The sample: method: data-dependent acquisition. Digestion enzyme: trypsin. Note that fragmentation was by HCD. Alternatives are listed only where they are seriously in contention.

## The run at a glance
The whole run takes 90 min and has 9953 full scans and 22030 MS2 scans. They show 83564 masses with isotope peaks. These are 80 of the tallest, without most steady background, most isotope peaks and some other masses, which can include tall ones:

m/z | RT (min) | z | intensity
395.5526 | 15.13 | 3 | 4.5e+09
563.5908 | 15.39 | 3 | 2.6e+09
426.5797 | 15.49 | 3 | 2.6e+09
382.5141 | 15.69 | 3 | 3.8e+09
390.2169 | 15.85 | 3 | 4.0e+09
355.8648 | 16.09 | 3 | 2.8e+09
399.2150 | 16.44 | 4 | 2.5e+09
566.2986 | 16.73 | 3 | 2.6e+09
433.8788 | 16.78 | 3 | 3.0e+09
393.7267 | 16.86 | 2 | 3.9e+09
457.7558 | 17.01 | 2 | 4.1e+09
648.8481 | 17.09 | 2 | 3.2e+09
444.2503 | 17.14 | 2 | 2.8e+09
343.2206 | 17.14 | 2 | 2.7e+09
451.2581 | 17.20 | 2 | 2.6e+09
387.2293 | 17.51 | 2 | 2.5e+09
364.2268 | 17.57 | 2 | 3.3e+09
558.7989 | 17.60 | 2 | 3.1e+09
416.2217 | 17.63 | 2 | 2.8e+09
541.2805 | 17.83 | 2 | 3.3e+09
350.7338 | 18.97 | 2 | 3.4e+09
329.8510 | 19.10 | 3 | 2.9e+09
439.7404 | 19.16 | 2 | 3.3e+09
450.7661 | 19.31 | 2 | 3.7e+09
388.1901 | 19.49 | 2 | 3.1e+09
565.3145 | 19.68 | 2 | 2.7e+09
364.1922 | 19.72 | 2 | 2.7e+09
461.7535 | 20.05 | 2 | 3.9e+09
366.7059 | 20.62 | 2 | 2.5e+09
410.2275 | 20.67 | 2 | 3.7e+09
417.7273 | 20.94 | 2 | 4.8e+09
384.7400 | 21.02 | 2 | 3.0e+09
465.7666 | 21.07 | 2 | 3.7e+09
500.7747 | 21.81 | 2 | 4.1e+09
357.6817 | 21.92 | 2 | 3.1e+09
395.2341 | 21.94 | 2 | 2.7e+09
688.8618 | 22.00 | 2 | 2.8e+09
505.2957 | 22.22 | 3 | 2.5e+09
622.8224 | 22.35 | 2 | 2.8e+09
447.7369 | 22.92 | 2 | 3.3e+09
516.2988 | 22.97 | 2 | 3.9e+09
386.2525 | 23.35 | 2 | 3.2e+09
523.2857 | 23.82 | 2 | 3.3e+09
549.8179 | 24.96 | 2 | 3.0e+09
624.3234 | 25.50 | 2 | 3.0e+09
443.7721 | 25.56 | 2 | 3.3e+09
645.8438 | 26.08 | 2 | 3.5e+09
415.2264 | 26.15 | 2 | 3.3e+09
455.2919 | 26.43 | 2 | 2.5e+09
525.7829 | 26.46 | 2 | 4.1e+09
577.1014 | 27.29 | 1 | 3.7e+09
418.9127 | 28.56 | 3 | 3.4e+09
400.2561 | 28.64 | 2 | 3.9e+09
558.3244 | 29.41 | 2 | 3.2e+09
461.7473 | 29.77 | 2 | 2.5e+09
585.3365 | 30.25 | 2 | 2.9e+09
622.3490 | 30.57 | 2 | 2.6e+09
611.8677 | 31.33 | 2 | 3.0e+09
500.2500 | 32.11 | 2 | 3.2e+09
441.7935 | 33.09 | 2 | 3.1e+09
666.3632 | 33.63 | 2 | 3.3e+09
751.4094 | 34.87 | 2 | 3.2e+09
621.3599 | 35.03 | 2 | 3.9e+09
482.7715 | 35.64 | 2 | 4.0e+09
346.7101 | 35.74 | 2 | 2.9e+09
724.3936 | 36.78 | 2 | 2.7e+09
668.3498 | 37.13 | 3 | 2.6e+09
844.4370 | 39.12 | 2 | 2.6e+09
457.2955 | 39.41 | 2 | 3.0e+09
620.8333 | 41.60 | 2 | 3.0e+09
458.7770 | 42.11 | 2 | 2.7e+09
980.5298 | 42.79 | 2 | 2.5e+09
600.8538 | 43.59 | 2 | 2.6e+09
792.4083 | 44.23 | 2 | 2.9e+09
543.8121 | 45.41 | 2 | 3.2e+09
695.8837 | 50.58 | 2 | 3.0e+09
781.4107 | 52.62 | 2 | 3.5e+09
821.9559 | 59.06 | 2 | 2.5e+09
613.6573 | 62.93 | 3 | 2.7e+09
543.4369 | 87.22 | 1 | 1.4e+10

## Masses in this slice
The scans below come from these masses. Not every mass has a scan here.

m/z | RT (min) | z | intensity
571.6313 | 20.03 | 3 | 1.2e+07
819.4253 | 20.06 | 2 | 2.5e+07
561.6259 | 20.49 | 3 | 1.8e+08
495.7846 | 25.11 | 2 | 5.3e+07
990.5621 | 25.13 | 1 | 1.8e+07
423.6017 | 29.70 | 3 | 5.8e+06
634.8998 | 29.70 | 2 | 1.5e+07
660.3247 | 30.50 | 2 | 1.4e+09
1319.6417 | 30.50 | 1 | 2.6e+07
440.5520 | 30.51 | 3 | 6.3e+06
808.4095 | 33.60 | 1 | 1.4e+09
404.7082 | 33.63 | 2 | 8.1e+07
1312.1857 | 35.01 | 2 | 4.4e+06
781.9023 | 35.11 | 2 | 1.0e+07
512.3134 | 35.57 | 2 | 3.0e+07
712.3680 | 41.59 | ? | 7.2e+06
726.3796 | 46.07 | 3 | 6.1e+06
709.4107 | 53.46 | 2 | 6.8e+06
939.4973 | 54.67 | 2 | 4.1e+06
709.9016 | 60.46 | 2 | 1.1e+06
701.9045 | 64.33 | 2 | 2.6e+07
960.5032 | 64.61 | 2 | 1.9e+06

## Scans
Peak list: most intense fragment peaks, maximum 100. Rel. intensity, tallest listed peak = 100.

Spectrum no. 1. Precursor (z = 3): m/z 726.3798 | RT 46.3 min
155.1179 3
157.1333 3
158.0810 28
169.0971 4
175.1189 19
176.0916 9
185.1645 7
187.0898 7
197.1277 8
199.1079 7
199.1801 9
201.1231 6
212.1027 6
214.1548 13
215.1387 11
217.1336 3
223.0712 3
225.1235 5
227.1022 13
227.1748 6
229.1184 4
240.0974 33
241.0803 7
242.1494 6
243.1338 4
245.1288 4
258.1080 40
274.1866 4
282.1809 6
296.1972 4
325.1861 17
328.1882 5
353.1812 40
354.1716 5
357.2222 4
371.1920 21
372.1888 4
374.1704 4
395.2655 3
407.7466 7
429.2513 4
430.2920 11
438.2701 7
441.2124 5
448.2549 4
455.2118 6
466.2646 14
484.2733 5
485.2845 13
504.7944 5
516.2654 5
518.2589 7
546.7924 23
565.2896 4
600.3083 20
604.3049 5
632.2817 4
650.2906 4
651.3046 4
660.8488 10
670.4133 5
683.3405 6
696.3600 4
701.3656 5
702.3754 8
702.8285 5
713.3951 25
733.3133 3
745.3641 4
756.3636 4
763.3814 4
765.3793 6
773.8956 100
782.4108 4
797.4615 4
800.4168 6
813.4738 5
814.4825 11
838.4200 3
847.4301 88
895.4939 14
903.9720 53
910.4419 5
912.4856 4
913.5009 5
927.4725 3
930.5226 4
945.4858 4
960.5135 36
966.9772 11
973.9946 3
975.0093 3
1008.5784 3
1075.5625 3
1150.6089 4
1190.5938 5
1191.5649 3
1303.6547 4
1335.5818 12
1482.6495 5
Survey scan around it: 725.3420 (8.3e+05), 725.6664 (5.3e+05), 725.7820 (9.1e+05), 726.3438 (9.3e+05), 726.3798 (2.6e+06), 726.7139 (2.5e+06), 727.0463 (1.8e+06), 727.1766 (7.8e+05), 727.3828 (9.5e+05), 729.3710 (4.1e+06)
Assignment: EQIIFPEIDYDK[Acetyl]VDRVR [90%]
Assigned peaks:
| m/z | ion |
|---|---|
| 773.8956 | y12 2+ |
| 847.4301 | y13 2+ |
| 903.9720 | y14 2+ |
| 258.1080 | b2 |
| 353.1812 | b3-H2O |
| 960.5135 | y15 2+ |
| 240.0974 | b2-H2O |
| 546.7924 | y8 2+ |
| 371.1920 | b3 |
| 175.1189 | y1 |
| 466.2646 | b4-H2O |
| 214.1548 | internal QI-CO |
| 227.1022 | internal PE |
| 430.2920 | y3 |
| 215.1387 | internal EI-CO |
| 814.4825 | y6 |
| 660.8488 | y10 2+ |
| 199.1801 | internal II-CO |
| 241.0803 | b2-NH3 |
| 407.7466 | y6 2+ |
| 199.1079 | internal PE-CO |
| 227.1748 | internal II |
| 242.1494 | internal QI |
| 765.3793 | y12-NH3 2+ |
| 455.2118 | internal PEID |
| 201.1231 | internal ID-CO |
| 604.3049 | y9 2+ |
| 484.2733 | b4 |
| 225.1235 | internal EI-H2O |
| 274.1866 | y2 |
| 374.1704 | internal FPE |
| 245.1288 | internal FP |
| 229.1184 | internal ID |
| 1303.6547 | y10-NH3 |
| 243.1338 | internal EI |
| 797.4615 | y6-NH3 |
| 912.4856 | y7-NH3 |
| 838.4200 | y13-H2O 2+ |
| 217.1336 | internal FP-CO |

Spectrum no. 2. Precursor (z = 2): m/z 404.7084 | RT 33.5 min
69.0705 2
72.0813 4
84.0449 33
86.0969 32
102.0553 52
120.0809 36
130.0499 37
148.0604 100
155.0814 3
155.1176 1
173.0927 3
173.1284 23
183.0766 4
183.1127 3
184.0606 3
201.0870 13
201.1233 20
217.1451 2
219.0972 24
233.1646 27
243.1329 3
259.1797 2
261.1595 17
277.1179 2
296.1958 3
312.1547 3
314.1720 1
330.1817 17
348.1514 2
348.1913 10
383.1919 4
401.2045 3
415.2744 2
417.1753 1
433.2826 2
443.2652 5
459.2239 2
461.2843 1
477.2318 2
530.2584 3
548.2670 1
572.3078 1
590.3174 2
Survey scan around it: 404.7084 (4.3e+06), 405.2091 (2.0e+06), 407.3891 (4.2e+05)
Assignment: FISIEAE [99%]
Assigned peaks:
| m/z | ion |
|---|---|
| 148.0604 | y1 |
| 102.0553 | immonium E |
| 130.0499 | y1-H2O |
| 120.0809 | immonium F |
| 84.0449 | immonium E-H2O |
| 86.0969 | immonium L/I |
| 233.1646 | a2 |
| 219.0972 | y2 |
| 173.1284 | internal IS-CO |
| 201.1233 | internal IS |
| 330.1817 | b3-H2O |
| 261.1595 | b2 |
| 201.0870 | y2-H2O |
| 348.1913 | b3 |
| 443.2652 | b4-H2O |
| 401.2045 | internal SIEA |
| 243.1329 | internal IE |
| 183.1127 | internal IS-H2O |
| 590.3174 | b5 |
| 314.1720 | internal IEA |
| 572.3078 | b5-H2O |

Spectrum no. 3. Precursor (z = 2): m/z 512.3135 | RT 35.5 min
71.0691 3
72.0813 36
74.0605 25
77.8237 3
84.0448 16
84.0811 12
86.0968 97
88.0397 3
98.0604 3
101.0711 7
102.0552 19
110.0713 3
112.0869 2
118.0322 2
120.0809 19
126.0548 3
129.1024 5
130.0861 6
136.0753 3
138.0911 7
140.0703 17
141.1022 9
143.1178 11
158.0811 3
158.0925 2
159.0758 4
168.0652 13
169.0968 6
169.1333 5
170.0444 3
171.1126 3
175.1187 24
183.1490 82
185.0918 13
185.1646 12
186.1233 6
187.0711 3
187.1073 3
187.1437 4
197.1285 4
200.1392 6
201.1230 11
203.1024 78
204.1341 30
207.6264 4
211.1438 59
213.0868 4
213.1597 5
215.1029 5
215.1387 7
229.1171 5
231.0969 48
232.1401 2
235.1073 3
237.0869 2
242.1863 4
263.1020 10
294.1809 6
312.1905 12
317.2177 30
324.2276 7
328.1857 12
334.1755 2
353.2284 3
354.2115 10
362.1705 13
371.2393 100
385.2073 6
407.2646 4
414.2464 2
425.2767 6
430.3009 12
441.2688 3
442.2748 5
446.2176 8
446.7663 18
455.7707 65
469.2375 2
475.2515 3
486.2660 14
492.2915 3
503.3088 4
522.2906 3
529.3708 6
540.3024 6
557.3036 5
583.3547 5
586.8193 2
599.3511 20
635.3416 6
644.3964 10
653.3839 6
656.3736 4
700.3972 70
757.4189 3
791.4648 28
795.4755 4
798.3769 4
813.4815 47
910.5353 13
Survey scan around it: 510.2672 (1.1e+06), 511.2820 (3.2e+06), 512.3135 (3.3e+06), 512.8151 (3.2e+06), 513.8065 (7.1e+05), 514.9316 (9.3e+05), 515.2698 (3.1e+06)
Assignment: LPLTLDPVR [99%]
Assigned peaks:
| m/z | ion |
|---|---|
| 371.2393 | y3 |
| 86.0968 | immonium L/I |
| 183.1490 | a2 |
| 700.3972 | y6 |
| 455.7707 | y8 2+ |
| 211.1438 | b2 |
| 813.4815 | y7 |
| 72.0813 | immonium V |
| 74.0605 | immonium T |
| 175.1187 | y1 |
| 599.3511 | y5 |
| 446.7663 | y8-H2O 2+ |
| 486.2660 | y4 |
| 910.5353 | y8 |
| 185.0918 | internal DP-CO |
| 312.1905 | internal PLT |
| 201.1230 | internal LD-CO |
| 354.2115 | y3-NH3 |
| 215.1387 | internal LT |
| 324.2276 | b3 |
| 425.2767 | b4 |
| 540.3024 | internal PLTLD |
| 653.3839 | b6 |
| 294.1809 | internal PLT-H2O |
| 229.1171 | internal LD |
| 169.1333 | internal PV-CO |
| 187.1437 | internal LT-CO |
| 503.3088 | precursor-H2O 2+ |
| 213.0868 | internal DP |
| 197.1285 | internal PV |
| 407.2646 | b4-H2O |
| 795.4755 | y7-H2O |
| 353.2284 | y3-H2O |
| 88.0397 | immonium D |
| 112.0869 | immonium R-NH3 |
| 158.0925 | y1-NH3 |
| 469.2375 | y4-NH3 |

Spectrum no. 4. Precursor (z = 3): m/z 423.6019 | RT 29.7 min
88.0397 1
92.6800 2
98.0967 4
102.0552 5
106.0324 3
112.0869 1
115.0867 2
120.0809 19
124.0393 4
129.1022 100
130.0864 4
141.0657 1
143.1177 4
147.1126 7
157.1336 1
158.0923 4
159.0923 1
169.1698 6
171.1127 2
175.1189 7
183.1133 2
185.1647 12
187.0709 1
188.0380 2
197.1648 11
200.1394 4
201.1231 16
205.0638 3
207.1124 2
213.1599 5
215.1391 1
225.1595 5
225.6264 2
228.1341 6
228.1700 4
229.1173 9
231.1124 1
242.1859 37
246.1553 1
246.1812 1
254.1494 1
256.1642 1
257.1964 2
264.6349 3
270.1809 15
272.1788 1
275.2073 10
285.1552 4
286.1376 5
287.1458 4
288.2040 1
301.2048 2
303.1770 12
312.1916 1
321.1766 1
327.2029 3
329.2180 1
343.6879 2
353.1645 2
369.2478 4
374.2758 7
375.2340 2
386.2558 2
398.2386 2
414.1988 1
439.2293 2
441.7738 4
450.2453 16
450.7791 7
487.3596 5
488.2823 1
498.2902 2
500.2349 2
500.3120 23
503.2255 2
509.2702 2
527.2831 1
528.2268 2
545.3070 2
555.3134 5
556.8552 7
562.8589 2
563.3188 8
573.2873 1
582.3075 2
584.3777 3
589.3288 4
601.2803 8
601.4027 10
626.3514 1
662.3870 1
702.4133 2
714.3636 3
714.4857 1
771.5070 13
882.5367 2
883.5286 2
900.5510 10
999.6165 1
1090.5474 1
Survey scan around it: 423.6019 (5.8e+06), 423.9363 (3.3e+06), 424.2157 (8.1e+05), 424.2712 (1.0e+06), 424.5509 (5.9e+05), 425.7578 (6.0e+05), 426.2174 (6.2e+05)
Assignment: [Carbamyl]-IIVEGINLVKK [85%]
Assigned peaks:
| m/z | ion |
|---|---|
| 129.1022 | a1 |
| 242.1859 | a2 |
| 500.3120 | y9 2+ |
| 201.1231 | internal VE-CO |
| 270.1809 | b2 |
| 771.5070 | y7 |
| 185.1647 | internal IV-CO |
| 900.5510 | y8 |
| 275.2073 | y2 |
| 601.4027 | y5 |
| 229.1173 | internal VE |
| 556.8552 | y10 2+ |
| 147.1126 | y1 |
| 450.7791 | y8 2+ |
| 374.2758 | y3 |
| 228.1341 | internal IN |
| 286.1376 | internal VEG |
| 213.1599 | internal IV |
| 102.0552 | immonium E |
| 555.3134 | b5 |
| 487.3596 | y4 |
| 228.1700 | internal VK |
| 285.1552 | internal GIN |
| 441.7738 | y8-H2O 2+ |
| 369.2478 | b3 |
| 143.1177 | internal GI-CO |
| 200.1394 | internal IN-CO |
| 130.0864 | y1-NH3 |
| 327.2029 | internal NLV |
| 584.3777 | y5-NH3 |
| 398.2386 | internal GINL |
| 386.2558 | y7 2+ |
| 301.2048 | y5 2+ |
| 498.2902 | b4 |
| 171.1127 | internal GI |
| 257.1964 | y2-H2O |
| 883.5286 | y8-NH3 |
| 882.5367 | y8-H2O |
| 999.6165 | y9 |
| 187.0709 | internal EG |
| 414.1988 | internal EGIN |
| 714.4857 | y6 |

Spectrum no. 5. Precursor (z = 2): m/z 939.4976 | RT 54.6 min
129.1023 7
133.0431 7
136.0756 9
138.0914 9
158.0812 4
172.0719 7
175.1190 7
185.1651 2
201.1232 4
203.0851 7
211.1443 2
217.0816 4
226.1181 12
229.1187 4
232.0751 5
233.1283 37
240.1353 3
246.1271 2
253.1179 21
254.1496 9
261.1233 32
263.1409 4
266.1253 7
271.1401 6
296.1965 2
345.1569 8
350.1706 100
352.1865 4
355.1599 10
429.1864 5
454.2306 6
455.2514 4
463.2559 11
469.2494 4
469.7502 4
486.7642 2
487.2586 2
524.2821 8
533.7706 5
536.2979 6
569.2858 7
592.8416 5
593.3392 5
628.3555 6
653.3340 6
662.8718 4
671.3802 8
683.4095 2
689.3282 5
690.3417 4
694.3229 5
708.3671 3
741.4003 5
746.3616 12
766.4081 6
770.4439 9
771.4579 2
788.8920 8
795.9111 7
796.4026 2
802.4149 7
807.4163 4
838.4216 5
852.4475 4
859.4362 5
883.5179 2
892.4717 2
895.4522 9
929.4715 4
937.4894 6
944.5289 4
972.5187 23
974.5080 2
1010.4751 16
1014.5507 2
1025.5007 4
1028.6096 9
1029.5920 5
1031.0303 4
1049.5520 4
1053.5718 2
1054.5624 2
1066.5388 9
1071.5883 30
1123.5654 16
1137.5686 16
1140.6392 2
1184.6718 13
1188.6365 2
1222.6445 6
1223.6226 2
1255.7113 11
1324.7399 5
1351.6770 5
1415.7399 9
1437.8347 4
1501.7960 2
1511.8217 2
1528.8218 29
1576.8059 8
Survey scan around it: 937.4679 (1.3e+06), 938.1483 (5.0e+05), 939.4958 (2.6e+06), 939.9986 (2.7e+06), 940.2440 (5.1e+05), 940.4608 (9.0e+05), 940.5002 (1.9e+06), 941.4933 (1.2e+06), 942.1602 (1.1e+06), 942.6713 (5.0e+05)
Assignment: AMVSKGDLGLVIAC[Carbamidomethyl]LPYA [99%]
Assigned peaks:
| m/z | ion |
|---|---|
| 350.1706 | y3 |
| 233.1283 | internal PY-CO |
| 261.1233 | internal PY |
| 1071.5883 | b11 |
| 1528.8218 | b15 |
| 972.5187 | b10 |
| 253.1179 | y2 |
| 1184.6718 | b12 |
| 1255.7113 | b13 |
| 463.2559 | y4 |
| 1415.7399 | b14 |
| 136.0756 | immonium Y |
| 345.1569 | internal IAC[Carbamidomethyl] |
| 133.0431 | immonium C(cam) |
| 802.4149 | b8 |
| 203.0851 | b2 |
| 536.2979 | b11 2+ |
| 628.3555 | b13 2+ |
| 593.3392 | b12 2+ isotope |
| 859.4362 | b9 |
| 689.3282 | b7 |
| 232.0751 | internal AC[Carbamidomethyl] |
| 592.8416 | b12 2+ |
| 694.3229 | y6 |
| 807.4163 | y7 |
| 229.1187 | internal DL |
| 201.1232 | internal DL-CO |
| 944.5289 | a10 |
| 708.3671 | b14 2+ |
| 211.1443 | internal LP |
| 486.7642 | b10 2+ |
| 1053.5718 | b11-H2O |
| 1054.5624 | b11-NH3 |

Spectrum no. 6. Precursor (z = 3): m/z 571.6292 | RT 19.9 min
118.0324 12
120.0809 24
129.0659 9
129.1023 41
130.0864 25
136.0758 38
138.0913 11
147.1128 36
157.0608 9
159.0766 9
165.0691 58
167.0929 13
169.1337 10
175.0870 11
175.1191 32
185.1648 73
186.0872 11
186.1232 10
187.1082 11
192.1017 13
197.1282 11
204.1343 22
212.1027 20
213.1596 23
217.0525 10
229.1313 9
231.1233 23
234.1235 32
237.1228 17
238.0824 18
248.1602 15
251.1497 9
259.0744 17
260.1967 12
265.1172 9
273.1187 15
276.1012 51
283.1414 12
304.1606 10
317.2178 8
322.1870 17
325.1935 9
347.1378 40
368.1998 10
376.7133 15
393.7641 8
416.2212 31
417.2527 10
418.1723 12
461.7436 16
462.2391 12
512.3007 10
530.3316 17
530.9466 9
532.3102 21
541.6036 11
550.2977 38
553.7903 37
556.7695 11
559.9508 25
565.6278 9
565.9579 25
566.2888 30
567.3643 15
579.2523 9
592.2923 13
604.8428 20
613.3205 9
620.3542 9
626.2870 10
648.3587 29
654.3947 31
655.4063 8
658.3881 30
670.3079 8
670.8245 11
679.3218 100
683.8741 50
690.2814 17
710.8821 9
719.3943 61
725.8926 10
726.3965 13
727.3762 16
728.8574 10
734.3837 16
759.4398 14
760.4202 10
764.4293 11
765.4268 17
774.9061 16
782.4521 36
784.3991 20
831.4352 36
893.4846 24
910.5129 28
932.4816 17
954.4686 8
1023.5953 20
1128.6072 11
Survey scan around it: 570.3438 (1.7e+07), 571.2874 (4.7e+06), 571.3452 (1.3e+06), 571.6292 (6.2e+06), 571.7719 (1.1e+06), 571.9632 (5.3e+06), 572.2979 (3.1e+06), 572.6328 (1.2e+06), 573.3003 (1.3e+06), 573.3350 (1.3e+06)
Assignment: M[Oxidation]QAASGQLQQSH[Carbamidomethyl]LLK [70%]
Assigned peaks:
| m/z | ion |
|---|---|
| 719.3943 | y13 2+ |
| 276.1012 | b2 |
| 683.8741 | y12 2+ |
| 129.1023 | y1-H2O |
| 347.1378 | b3 |
| 550.2977 | precursor-CH4SO 3+ |
| 147.1128 | y1 |
| 782.4521 | y6 |
| 654.3947 | y5 |
| 566.2888 | precursor-NH3 3+ isotope |
| 648.3587 | y11 2+ |
| 910.5129 | y7 |
| 130.0864 | y1-NH3 |
| 565.9579 | precursor-NH3 3+ |
| 893.4846 | y7-NH3 |
| 212.1027 | b2-CH4SO |
| 604.8428 | y10 2+ |
| 1023.5953 | y8 |
| 765.4268 | y6-NH3 |
| 690.2814 | b7 |
| 259.0744 | b2-NH3 |
| 774.9061 | y14-NH3 2+ |
| 273.1187 | internal SGQ |
| 567.3643 | y4 |
| 260.1967 | y2 |
| 283.1414 | b3-CH4SO |
| 418.1723 | b4 |
| 512.3007 | y8 2+ |
| 626.2870 | b7-CH4SO |
| 565.6278 | precursor-H2O 3+ |
| 710.8821 | y13-NH3 2+ |

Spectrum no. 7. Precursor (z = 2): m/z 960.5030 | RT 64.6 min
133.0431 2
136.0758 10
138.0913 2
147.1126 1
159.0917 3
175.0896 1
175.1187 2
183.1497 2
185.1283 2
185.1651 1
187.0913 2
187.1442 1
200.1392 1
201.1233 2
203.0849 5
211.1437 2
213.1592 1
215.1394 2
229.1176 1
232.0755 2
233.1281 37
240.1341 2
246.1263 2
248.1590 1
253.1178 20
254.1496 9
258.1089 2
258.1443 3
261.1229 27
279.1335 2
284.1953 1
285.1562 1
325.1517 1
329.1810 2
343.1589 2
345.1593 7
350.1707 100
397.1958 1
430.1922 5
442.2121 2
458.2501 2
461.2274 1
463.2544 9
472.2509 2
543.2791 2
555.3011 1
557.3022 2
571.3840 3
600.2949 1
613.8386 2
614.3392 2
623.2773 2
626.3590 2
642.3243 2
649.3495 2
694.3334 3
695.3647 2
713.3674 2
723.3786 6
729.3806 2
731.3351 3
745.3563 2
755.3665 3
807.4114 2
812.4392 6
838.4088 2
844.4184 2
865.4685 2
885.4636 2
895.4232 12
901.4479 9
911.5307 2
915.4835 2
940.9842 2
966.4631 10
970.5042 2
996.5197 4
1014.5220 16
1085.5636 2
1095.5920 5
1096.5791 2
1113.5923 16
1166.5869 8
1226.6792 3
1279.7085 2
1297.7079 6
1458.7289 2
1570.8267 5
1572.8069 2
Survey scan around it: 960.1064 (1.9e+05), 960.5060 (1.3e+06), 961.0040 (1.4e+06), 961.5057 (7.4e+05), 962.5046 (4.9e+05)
Against scan 5, the neutral mass is about 42.01 Da heavier. Recurring here: that scan's b2, y2, y3, y4, y6 and y7. Moved by the same mass: scan 5's b7 to 731.3351, b8 to 844.4184, b9 to 901.4479, b10 to 1014.5220, b11 to 1113.5923.
Assignment: AMVSK[Acetyl]GDLGLVIAC[Carbamidomethyl]LPYA [75%]
Assigned peaks:
| m/z | ion |
|---|---|
| 350.1707 | y3 |
| 233.1281 | internal PY-CO |
| 261.1229 | internal PY |
| 253.1178 | y2 |
| 1014.5220 | b10 |
| 1113.5923 | b11 |
| 136.0758 | immonium Y |
| 901.4479 | b9 |
| 463.2544 | y4 |
| 345.1593 | internal IAC[Carbamidomethyl] |
| 1297.7079 | b13 |
| 1570.8267 | b15 |
| 430.1922 | internal SK[Acetyl]GD |
| 1095.5920 | b11-H2O |
| 203.0849 | b2 |
| 996.5197 | b10-H2O |
| 731.3351 | b7 |
| 258.1443 | internal SK[Acetyl] |
| 1226.6792 | b12 |
| 694.3334 | y6 |
| 614.3392 | b12 2+ isotope |
| 185.1283 | internal IA |
| 807.4114 | y7 |
| 133.0431 | immonium C(cam) |
| 1096.5791 | b11-NH3 |
| 623.2773 | y5 |
| 613.8386 | b12 2+ |
| 343.1589 | internal K[Acetyl]GD |
| 240.1341 | internal SK[Acetyl]-H2O |
| 844.4184 | b8 |
| 557.3022 | b11 2+ |
| 211.1437 | internal LP |
| 232.0755 | internal AC[Carbamidomethyl] |
| 201.1233 | internal DL-CO |
| 1279.7085 | b13-H2O |
| 729.3806 | b14 2+ |
| 442.2121 | b9-H2O 2+ |
| 183.1497 | internal LP-CO |
| 175.0896 | a2 |
| 213.1592 | internal LV |
| 229.1176 | internal DL |
| 185.1651 | internal LV-CO |
| 284.1953 | internal LGL |

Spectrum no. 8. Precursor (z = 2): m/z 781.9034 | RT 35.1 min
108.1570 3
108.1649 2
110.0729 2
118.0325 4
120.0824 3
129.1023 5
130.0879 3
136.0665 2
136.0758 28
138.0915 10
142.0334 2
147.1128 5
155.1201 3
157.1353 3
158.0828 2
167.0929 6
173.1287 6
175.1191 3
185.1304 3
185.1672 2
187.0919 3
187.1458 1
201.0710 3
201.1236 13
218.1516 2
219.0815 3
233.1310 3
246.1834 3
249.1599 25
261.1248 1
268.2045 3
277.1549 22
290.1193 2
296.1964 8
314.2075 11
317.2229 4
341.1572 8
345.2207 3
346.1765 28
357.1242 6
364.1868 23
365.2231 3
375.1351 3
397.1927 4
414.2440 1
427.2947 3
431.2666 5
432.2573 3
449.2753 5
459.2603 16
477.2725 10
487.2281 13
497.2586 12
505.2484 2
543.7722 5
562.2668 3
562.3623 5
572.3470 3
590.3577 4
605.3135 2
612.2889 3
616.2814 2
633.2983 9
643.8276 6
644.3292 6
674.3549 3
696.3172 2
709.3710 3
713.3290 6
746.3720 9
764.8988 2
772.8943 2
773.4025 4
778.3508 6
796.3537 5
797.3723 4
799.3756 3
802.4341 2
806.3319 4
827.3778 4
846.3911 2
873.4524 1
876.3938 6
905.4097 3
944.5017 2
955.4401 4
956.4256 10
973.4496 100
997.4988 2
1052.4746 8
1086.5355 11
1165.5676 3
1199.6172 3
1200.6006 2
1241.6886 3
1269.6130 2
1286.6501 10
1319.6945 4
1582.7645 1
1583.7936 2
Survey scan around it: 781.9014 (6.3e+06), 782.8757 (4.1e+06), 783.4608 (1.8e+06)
Assignment: YLSLLPYTDRH[Carbamidomethyl]Q [75%]
Assigned peaks:
| m/z | ion |
|---|---|
| 973.4496 | y7 |
| 136.0758 | immonium Y |
| 346.1765 | b3-H2O |
| 249.1599 | a2 |
| 364.1868 | b3 |
| 277.1549 | b2 |
| 459.2603 | b4-H2O |
| 201.1236 | internal LS |
| 487.2281 | y7 2+ |
| 497.2586 | y3 |
| 1086.5355 | y8 |
| 314.2075 | internal LSL |
| 477.2725 | b4 |
| 956.4256 | y7-NH3 |
| 1286.6501 | y10 |
| 633.2983 | internal PYTDR |
| 296.1964 | internal LSL-H2O |
| 341.1572 | y2 |
| 644.3292 | y10 2+ isotope |
| 713.3290 | y5 |
| 173.1287 | internal LS-CO |
| 643.8276 | y10 2+ |
| 876.3938 | y6 |
| 449.2753 | a4 |
| 543.7722 | y8 2+ |
| 562.3623 | a5 |
| 827.3778 | internal PYTDRH[Carbamidomethyl] |
| 590.3577 | b5 |
| 773.4025 | precursor-H2O 2+ isotope |
| 955.4401 | y7-H2O |
| 1199.6172 | y9 |
| 233.1310 | internal PY-CO |
| 572.3470 | b5-H2O |
| 427.2947 | internal LSLL |
| 612.2889 | y4 |
| 772.8943 | precursor-H2O 2+ |
| 110.0729 | immonium H |
| 1269.6130 | y10-NH3 |
| 261.1248 | internal PY |

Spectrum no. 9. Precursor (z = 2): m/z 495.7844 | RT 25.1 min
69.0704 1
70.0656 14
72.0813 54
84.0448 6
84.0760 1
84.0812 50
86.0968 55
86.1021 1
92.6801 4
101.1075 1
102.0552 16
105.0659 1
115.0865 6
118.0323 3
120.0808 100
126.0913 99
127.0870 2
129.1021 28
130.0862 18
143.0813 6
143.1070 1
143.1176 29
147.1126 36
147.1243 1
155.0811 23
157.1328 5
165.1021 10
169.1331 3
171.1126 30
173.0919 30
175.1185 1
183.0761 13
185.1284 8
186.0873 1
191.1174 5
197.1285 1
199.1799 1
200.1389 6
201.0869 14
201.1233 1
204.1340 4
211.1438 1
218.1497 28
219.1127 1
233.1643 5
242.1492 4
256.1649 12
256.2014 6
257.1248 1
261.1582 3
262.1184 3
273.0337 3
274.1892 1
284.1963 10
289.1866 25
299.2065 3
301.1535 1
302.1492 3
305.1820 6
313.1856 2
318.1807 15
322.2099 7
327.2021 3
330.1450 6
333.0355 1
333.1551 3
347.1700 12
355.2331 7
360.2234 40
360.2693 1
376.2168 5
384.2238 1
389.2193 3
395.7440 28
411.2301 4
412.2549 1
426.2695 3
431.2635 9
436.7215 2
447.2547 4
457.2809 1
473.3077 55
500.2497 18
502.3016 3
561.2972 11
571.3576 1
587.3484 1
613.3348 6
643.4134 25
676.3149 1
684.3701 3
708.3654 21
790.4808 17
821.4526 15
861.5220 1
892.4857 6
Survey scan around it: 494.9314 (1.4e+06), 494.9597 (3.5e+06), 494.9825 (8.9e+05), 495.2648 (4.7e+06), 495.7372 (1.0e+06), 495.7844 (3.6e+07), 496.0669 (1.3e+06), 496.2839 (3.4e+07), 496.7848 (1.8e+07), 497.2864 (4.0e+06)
Assignment: EAFK[Acetyl]LAAAK [90%]
Assigned peaks:
| m/z | ion |
|---|---|
| 120.0808 | immonium F |
| 126.0913 | immonium K(ac)-NH3 |
| 86.0968 | immonium L/I |
| 473.3077 | y5 |
| 84.0812 | immonium K-NH3 |
| 360.2234 | y4 |
| 147.1126 | y1 |
| 173.0919 | a2 |
| 143.1176 | immonium K(ac) |
| 129.1021 | y1-H2O |
| 218.1497 | y2 |
| 395.7440 | y7 2+ |
| 643.4134 | y6 |
| 289.1866 | y3 |
| 500.2497 | b4-H2O |
| 130.0862 | y1-NH3 |
| 790.4808 | y7 |
| 102.0552 | a1 |
| 318.1807 | internal FK[Acetyl] |
| 201.0869 | b2 |
| 183.0761 | b2-H2O |
| 256.1649 | internal LAA |
| 284.1963 | internal K[Acetyl]L |
| 431.2635 | y8 2+ |
| 185.1284 | internal LA |
| 355.2331 | internal K[Acetyl]LA |
| 322.2099 | y6 2+ |
| 143.0813 | internal AA |
| 84.0448 | immonium E-H2O |
| 256.2014 | internal K[Acetyl]L-CO |
| 330.1450 | b3-H2O |
| 115.0865 | internal AA-CO |
| 613.3348 | b5-H2O |
| 200.1389 | y2-H2O |
| 157.1328 | internal LA-CO |
| 191.1174 | internal AF-CO |
| 327.2021 | internal LAAA |
| 684.3701 | b6-H2O |
| 426.2695 | internal K[Acetyl]LAA |
| 389.2193 | internal AFK[Acetyl] |
| 502.3016 | internal AFK[Acetyl]L |
| 101.1075 | immonium K |
| 861.5220 | y8 |
| 219.1127 | internal AF |
| 201.1233 | y2-NH3 |

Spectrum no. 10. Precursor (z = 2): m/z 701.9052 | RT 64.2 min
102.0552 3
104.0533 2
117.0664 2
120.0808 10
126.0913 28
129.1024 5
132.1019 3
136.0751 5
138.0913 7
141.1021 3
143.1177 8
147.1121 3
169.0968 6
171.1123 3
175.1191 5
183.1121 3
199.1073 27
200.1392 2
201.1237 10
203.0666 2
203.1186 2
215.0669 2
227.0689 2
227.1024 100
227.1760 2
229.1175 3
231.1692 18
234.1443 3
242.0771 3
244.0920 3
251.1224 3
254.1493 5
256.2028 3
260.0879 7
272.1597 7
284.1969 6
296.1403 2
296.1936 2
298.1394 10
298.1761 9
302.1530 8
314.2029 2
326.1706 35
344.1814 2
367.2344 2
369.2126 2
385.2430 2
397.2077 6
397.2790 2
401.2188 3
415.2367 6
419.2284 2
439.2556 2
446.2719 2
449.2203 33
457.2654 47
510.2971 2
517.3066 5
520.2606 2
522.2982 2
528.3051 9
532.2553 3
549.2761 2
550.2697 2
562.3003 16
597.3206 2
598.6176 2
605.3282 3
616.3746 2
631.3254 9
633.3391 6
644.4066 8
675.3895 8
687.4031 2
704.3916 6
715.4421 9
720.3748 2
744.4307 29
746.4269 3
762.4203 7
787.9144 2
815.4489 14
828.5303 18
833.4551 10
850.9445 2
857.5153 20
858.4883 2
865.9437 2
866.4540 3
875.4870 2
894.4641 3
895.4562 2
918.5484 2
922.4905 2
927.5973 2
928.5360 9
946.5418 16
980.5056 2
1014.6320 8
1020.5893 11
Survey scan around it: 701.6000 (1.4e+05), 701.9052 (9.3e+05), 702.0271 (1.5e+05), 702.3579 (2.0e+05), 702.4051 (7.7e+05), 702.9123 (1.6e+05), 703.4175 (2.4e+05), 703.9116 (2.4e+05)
Assignment: FMK[Acetyl]IISLAPEVL [85%]
Assigned peaks:
| m/z | ion |
|---|---|
| 457.2654 | y4 |
| 326.1706 | internal PEV |
| 449.2203 | b3 |
| 126.0913 | immonium K(ac)-NH3 |
| 231.1692 | y2 |
| 946.5418 | b8 |
| 562.3003 | b4 |
| 120.0808 | immonium F |
| 298.1394 | internal APE |
| 928.5360 | b8-H2O |
| 528.3051 | y5 |
| 143.1177 | immonium K(ac) |
| 675.3895 | b5 |
| 762.4203 | b6 |
| 272.1597 | internal SLA |
| 415.2367 | internal MK[Acetyl]I |
| 397.2077 | internal APEV |
| 254.1493 | internal SLA-H2O |
| 251.1224 | a2 |
| 132.1019 | y1 |
| 102.0552 | immonium E |
| 522.2982 | b9 2+ |
| 385.2430 | internal ISLA |
| 397.2790 | internal K[Acetyl]II |
| 369.2126 | internal SLAP |
| 439.2556 | y4-H2O |
| 918.5484 | a8 |
| 104.0533 | immonium M |

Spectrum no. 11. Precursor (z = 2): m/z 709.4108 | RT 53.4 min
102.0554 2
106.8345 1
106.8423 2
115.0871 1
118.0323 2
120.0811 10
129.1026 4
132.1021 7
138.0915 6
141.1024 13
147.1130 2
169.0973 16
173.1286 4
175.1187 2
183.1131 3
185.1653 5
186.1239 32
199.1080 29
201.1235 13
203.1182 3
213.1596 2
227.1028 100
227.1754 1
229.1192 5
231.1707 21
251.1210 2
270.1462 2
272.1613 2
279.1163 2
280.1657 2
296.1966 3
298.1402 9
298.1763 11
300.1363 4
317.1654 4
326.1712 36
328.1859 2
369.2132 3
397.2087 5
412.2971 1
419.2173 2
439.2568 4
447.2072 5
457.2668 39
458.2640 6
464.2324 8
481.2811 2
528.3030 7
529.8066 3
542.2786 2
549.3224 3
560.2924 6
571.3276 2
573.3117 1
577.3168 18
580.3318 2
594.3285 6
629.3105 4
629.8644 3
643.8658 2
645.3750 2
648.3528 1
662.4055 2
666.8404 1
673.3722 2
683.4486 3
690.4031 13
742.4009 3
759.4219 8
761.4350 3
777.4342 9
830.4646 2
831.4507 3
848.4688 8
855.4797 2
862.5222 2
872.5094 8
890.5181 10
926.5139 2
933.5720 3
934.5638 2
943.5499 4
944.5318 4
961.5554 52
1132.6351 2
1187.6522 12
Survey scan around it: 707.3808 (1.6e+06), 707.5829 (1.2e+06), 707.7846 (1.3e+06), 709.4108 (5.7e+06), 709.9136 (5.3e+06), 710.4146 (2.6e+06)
Relative to scan 10, the neutral mass is about 15.01 Da heavier. The peaks in common include scan 10's y1, y2, y4 and y5. Moved by the same mass: scan 10's b3 to 464.2324, b4 to 577.3168, b5 to 690.4031, b6 to 777.4342, b8 to 961.5554.
Assignment: FMK[Carbamidomethyl]IISLAPEVL [70%]; alternatively [Carbamidomethyl]-FMKIISLAPEVL [5%]
Same sequence; the site is what is uncertain.
Assigned peaks for the first candidate:
| m/z | ion |
|---|---|
| 961.5554 | b8 |
| 457.2668 | y4 |
| 326.1712 | internal PEV |
| 231.1707 | y2 |
| 577.3168 | b4 |
| 690.4031 | b5 |
| 1187.6522 | b10 |
| 120.0811 | immonium F |
| 890.5181 | b7 |
| 298.1402 | internal APE |
| 777.4342 | b6 |
| 759.4219 | b6-H2O |
| 464.2324 | b3 |
| 872.5094 | b7-H2O |
| 132.1021 | y1 |
| 528.3030 | y5 |
| 594.3285 | b10 2+ |
| 560.2924 | b4-NH3 |
| 447.2072 | b3-NH3 |
| 397.2087 | internal APEV |
| 943.5499 | b8-H2O |
| 944.5318 | b8-NH3 |
| 439.2568 | y4-H2O |
| 529.8066 | b9 2+ |
| 369.2132 | internal SLAP |
| 549.3224 | a4 |
| 251.1210 | a2 |
| 673.3722 | b5-NH3 |
| 102.0554 | immonium E |
| 481.2811 | b8 2+ |
| 862.5222 | a7 |
| 662.4055 | a5 |
| 213.1596 | y2-H2O |
| 272.1613 | internal SLA |
| 643.8658 | b11 2+ |
| 279.1163 | b2 |

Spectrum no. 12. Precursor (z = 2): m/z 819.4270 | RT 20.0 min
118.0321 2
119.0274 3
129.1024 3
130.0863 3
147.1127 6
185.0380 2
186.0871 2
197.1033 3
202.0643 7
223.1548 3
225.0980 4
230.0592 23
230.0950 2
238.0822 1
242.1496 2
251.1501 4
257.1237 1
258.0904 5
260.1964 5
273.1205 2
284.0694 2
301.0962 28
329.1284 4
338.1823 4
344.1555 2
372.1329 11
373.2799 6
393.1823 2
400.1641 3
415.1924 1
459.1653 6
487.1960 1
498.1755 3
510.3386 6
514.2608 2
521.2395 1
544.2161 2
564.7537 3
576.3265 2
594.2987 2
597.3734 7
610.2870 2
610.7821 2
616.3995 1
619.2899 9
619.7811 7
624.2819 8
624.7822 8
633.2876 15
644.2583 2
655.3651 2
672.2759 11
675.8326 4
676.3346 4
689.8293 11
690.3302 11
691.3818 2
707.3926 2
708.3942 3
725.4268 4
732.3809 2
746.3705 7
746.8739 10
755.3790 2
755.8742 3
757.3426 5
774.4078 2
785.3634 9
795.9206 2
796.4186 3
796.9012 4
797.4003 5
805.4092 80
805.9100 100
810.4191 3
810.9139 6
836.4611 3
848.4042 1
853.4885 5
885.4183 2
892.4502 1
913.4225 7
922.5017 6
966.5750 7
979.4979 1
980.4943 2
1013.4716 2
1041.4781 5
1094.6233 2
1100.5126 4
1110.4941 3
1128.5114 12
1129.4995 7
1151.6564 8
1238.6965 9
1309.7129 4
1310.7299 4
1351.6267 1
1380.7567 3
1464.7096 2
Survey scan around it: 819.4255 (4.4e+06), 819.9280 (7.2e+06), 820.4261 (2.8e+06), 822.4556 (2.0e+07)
Assignment: unassigned

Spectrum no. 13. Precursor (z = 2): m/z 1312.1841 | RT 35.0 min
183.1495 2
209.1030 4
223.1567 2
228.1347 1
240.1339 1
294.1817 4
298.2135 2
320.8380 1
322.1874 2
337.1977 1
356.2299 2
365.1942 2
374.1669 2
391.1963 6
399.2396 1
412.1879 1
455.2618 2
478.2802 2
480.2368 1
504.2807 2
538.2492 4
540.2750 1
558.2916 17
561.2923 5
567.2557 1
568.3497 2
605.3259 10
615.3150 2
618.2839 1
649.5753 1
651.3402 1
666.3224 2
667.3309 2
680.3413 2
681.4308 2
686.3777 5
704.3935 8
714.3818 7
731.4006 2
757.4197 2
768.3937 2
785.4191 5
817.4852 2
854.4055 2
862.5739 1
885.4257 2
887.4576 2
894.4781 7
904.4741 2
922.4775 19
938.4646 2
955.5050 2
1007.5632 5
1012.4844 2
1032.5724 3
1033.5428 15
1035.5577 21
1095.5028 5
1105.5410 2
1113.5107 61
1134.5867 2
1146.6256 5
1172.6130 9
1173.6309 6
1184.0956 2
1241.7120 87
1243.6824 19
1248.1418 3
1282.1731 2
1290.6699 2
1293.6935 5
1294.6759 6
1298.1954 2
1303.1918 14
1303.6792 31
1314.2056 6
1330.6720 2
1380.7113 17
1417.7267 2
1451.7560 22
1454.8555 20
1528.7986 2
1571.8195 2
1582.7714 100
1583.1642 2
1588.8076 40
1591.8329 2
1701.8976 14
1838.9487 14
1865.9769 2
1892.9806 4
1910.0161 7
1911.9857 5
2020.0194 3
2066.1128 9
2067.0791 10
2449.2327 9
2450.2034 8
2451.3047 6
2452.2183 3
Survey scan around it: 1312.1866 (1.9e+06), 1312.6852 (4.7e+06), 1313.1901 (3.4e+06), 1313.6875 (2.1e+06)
Assignment: KQVSDGVAHIHASFNNTIVTITDR [99%]
Assigned peaks:
| m/z | ion |
|---|---|
| 1588.8076 | y14 |
| 1303.6792 | precursor-NH3 2+ |
| 1451.7560 | y13 |
| 1035.5577 | b10 |
| 922.4775 | b9 |
| 1380.7113 | y12 |
| 558.2916 | b5 |
| 1033.5428 | y19 2+ |
| 1303.1918 | precursor-H2O 2+ |
| 1701.8976 | y15 |
| 1838.9487 | y16 |
| 605.3259 | y5 |
| 2066.1128 | y19 |
| 1172.6130 | b11 |
| 2449.2327 | b23 |
| 704.3935 | y6 |
| 714.3818 | b7 |
| 1910.0161 | y17 |
| 894.4781 | a9 |
| 391.1963 | y3 |
| 1007.5632 | a10 |
| 1146.6256 | y10 |
| 686.3777 | y6-H2O |
| 785.4191 | b8 |
| 1293.6935 | y11 |
| 209.1030 | internal AH |
| 1892.9806 | y17-NH3 |
| 1032.5724 | y9 |
| 1248.1418 | y23 2+ |
| 504.2807 | y4 |
| 356.2299 | b3 |
| 1134.5867 | y21 2+ |
| 615.3150 | b6 |
| 1184.0956 | y22 2+ |
| 955.5050 | y17 2+ |
| 374.1669 | y3-NH3 |
| 365.1942 | internal GVAH |
| 757.4197 | a8 |
| 904.4741 | b9-H2O |
| 768.3937 | b8-NH3 |
| 322.1874 | internal AHI |
| 817.4852 | y7 |
| 1330.6720 | b13 |
| 240.1339 | b2-NH3 |
| 540.2750 | b5-H2O |
| 228.1347 | internal QV |

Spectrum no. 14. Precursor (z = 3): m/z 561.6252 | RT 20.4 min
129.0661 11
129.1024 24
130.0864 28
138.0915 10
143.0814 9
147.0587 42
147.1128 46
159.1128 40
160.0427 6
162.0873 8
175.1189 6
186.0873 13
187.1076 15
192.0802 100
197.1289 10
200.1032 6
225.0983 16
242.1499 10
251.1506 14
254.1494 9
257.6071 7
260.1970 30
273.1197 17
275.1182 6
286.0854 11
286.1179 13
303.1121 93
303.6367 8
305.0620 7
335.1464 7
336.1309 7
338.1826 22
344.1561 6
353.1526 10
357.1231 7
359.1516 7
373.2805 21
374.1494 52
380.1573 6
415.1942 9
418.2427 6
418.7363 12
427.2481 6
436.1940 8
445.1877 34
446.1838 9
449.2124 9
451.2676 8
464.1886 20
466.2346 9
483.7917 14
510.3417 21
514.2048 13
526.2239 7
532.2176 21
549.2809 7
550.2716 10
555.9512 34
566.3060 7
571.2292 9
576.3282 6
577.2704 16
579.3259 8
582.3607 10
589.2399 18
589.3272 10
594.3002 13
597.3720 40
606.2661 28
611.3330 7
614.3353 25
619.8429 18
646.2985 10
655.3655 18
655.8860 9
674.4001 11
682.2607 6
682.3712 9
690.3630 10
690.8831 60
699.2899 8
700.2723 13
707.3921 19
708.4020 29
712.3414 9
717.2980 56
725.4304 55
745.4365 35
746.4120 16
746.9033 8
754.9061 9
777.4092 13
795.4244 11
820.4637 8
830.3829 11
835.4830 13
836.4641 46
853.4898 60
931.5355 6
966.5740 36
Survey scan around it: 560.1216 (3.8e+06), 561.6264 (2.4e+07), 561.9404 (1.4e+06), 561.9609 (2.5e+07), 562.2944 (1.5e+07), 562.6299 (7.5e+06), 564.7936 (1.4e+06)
Assignment: [Carbamyl]-MQAASGQLQQSHLLK [65%]
Assigned peaks:
| m/z | ion |
|---|---|
| 303.1121 | b2 |
| 690.8831 | y13 2+ |
| 853.4898 | y7 |
| 717.2980 | b7 |
| 725.4304 | y6 |
| 374.1494 | b3 |
| 836.4641 | y7-NH3 |
| 147.1128 | y1 |
| 147.0587 | a1 |
| 597.3720 | y5 |
| 966.5740 | y8 |
| 445.1877 | b4 |
| 555.9512 | precursor-NH3 3+ |
| 260.1970 | y2 |
| 708.4020 | y6-NH3 |
| 130.0864 | y1-NH3 |
| 129.1024 | y1-H2O |
| 338.1826 | internal SHL |
| 510.3417 | y4 |
| 532.2176 | b5 |
| 373.2805 | y3 |
| 589.2399 | b6 |
| 655.3655 | y12 2+ |
| 619.8429 | y11 2+ |
| 273.1197 | internal SGQ |
| 225.0983 | internal SH |
| 251.1506 | internal HL |
| 483.7917 | y8 2+ |
| 186.0873 | internal GQ |
| 835.4830 | y7-H2O |
| 700.2723 | b7-NH3 |
| 514.2048 | b5-H2O |
| 418.7363 | y7-NH3 2+ |
| 286.0854 | b2-NH3 |
| 830.3829 | b8 |
| 242.1499 | internal QL |
| 682.3712 | y13-NH3 2+ |
| 571.2292 | b6-H2O |
| 754.9061 | y14 2+ |
| 712.3414 | b13 2+ |
| 143.0814 | internal AA |
| 699.2899 | b7-H2O |
| 451.2676 | internal SHLL |
| 611.3330 | y11-NH3 2+ |
| 357.1231 | b3-NH3 |
| 344.1561 | internal QQS |
| 418.2427 | y7-H2O 2+ |
| 200.1032 | internal QA |
| 427.2481 | y7 2+ |
| 576.3282 | y10 2+ |
| 275.1182 | a2 |

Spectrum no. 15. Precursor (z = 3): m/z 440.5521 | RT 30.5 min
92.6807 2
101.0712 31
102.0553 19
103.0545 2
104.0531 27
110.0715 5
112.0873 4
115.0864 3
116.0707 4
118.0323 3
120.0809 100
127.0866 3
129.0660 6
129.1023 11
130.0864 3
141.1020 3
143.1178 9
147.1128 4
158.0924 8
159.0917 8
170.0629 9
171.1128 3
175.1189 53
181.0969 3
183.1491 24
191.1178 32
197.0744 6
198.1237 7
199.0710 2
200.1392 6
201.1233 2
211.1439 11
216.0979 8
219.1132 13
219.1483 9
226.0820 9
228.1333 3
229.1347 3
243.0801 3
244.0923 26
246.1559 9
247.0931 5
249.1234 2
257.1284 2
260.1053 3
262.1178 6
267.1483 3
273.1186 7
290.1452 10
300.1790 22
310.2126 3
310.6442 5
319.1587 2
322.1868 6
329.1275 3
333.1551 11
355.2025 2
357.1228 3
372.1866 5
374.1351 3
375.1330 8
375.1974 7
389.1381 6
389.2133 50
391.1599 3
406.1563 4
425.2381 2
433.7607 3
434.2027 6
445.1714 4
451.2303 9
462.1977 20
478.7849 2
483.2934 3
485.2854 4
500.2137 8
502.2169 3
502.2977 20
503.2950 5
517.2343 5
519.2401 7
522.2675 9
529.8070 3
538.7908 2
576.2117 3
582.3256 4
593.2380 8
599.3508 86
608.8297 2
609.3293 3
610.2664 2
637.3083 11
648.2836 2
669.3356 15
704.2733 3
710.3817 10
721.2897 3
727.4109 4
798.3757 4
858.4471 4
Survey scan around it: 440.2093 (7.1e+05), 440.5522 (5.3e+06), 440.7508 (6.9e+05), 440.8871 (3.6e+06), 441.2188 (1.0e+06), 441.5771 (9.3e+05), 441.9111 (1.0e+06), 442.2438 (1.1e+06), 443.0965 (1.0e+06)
Assignment: AFNEMQPIVDR [99%]
Assigned peaks:
| m/z | ion |
|---|---|
| 120.0809 | immonium F |
| 599.3508 | y5 |
| 175.1189 | y1 |
| 389.2133 | y3 |
| 191.1178 | a2 |
| 101.0712 | immonium Q |
| 104.0531 | immonium M |
| 244.0923 | internal NE |
| 183.1491 | internal PI-CO |
| 300.1790 | y5 2+ |
| 502.2977 | y4 |
| 462.1977 | b4 |
| 102.0553 | immonium E |
| 219.1132 | b2 |
| 211.1439 | internal PI |
| 333.1551 | b3 |
| 290.1452 | y2 |
| 710.3817 | y6-NH3 |
| 226.0820 | internal NE-H2O |
| 593.2380 | b5 |
| 216.0979 | internal NE-CO |
| 158.0924 | y1-NH3 |
| 375.1330 | internal NEM |
| 273.1186 | y2-NH3 |
| 434.2027 | a4 |
| 262.1178 | internal FN |
| 372.1866 | y3-NH3 |
| 858.4471 | y7 |
| 727.4109 | y6 |
| 445.1714 | b4-NH3 |
| 112.0873 | immonium R-NH3 |
| 582.3256 | y5-NH3 |
| 260.1053 | internal MQ |
| 391.1599 | internal FNE |
| 576.2117 | b5-NH3 |
| 704.2733 | b6-NH3 |
| 357.1228 | internal NEM-H2O |
| 721.2897 | b6 |
| 310.2126 | internal PIV |
| 425.2381 | internal PIVD |
| 355.2025 | y6-H2O 2+ |

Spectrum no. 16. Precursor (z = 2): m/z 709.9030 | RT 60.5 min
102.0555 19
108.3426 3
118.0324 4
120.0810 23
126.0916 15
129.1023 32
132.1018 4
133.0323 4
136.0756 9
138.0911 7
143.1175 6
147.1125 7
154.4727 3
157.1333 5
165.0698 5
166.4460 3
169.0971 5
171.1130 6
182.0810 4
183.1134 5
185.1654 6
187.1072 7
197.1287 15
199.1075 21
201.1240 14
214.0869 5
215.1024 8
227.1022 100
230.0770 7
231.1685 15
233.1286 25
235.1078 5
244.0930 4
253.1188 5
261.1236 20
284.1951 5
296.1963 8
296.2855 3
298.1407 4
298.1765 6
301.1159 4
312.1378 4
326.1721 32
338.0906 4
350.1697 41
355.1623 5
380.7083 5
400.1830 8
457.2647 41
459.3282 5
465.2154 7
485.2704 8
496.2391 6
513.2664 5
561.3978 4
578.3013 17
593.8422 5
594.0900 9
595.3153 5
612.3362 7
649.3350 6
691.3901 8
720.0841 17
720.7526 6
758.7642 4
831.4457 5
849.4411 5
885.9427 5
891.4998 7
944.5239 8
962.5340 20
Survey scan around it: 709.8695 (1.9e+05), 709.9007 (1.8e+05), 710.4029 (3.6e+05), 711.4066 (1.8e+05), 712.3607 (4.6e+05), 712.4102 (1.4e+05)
Compared with scan 10, the neutral mass is about 16.00 Da heavier. Shared peaks include scan 10's y1, y2 and y4. Shifted by that mass: scan 10's b3 to 465.2154, b4 to 578.3013, b5 to 691.3901, b8 to 962.5340.
Assignment: FM[Oxidation]K[Acetyl]IISLAPEVL [85%]; alternatively [Acetyl]-FM[Oxidation]KIISLAPEVL [5%]
Same sequence; the site is what is uncertain.
Assigned peaks for the first candidate:
| m/z | ion |
|---|---|
| 457.2647 | y4 |
| 326.1721 | internal PEV |
| 120.0810 | immonium F |
| 962.5340 | b8 |
| 102.0555 | immonium E |
| 578.3013 | b4 |
| 231.1685 | y2 |
| 126.0916 | immonium K(ac)-NH3 |
| 944.5239 | b8-H2O |
| 691.3901 | b5 |
| 891.4998 | b7 |
| 465.2154 | b3 |
| 143.1175 | immonium K(ac) |
| 380.7083 | b6-H2O 2+ |
| 298.1407 | internal APE |
| 132.1018 | y1 |

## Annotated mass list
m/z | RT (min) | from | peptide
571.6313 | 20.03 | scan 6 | M[Oxidation]QAASGQLQQSH[Carbamidomethyl]LLK (uncertain)
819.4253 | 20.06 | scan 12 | not assigned
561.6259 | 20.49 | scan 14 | [Carbamyl]-MQAASGQLQQSHLLK (uncertain)
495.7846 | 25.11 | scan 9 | EAFK[Acetyl]LAAAK
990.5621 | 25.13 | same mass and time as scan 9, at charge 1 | EAFK[Acetyl]LAAAK
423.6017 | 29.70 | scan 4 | [Carbamyl]-IIVEGINLVKK
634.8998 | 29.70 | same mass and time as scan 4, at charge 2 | [Carbamyl]-IIVEGINLVKK
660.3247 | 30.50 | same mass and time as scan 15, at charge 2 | AFNEMQPIVDR
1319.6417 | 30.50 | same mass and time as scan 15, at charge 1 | AFNEMQPIVDR
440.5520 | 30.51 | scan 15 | AFNEMQPIVDR
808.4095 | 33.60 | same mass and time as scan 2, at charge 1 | FISIEAE
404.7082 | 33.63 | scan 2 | FISIEAE
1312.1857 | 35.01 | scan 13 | KQVSDGVAHIHASFNNTIVTITDR
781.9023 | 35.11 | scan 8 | YLSLLPYTDRH[Carbamidomethyl]Q (uncertain)
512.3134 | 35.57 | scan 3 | LPLTLDPVR
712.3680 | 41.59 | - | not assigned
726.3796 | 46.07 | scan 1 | EQIIFPEIDYDK[Acetyl]VDRVR
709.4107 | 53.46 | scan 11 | FMK[Carbamidomethyl]IISLAPEVL (uncertain)
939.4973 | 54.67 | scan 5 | AMVSKGDLGLVIAC[Carbamidomethyl]LPYA
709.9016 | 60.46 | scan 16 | FM[Oxidation]K[Acetyl]IISLAPEVL (site uncertain)
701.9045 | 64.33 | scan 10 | FMK[Acetyl]IISLAPEVL
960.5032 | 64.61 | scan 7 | AMVSK[Acetyl]GDLGLVIAC[Carbamidomethyl]LPYA (uncertain)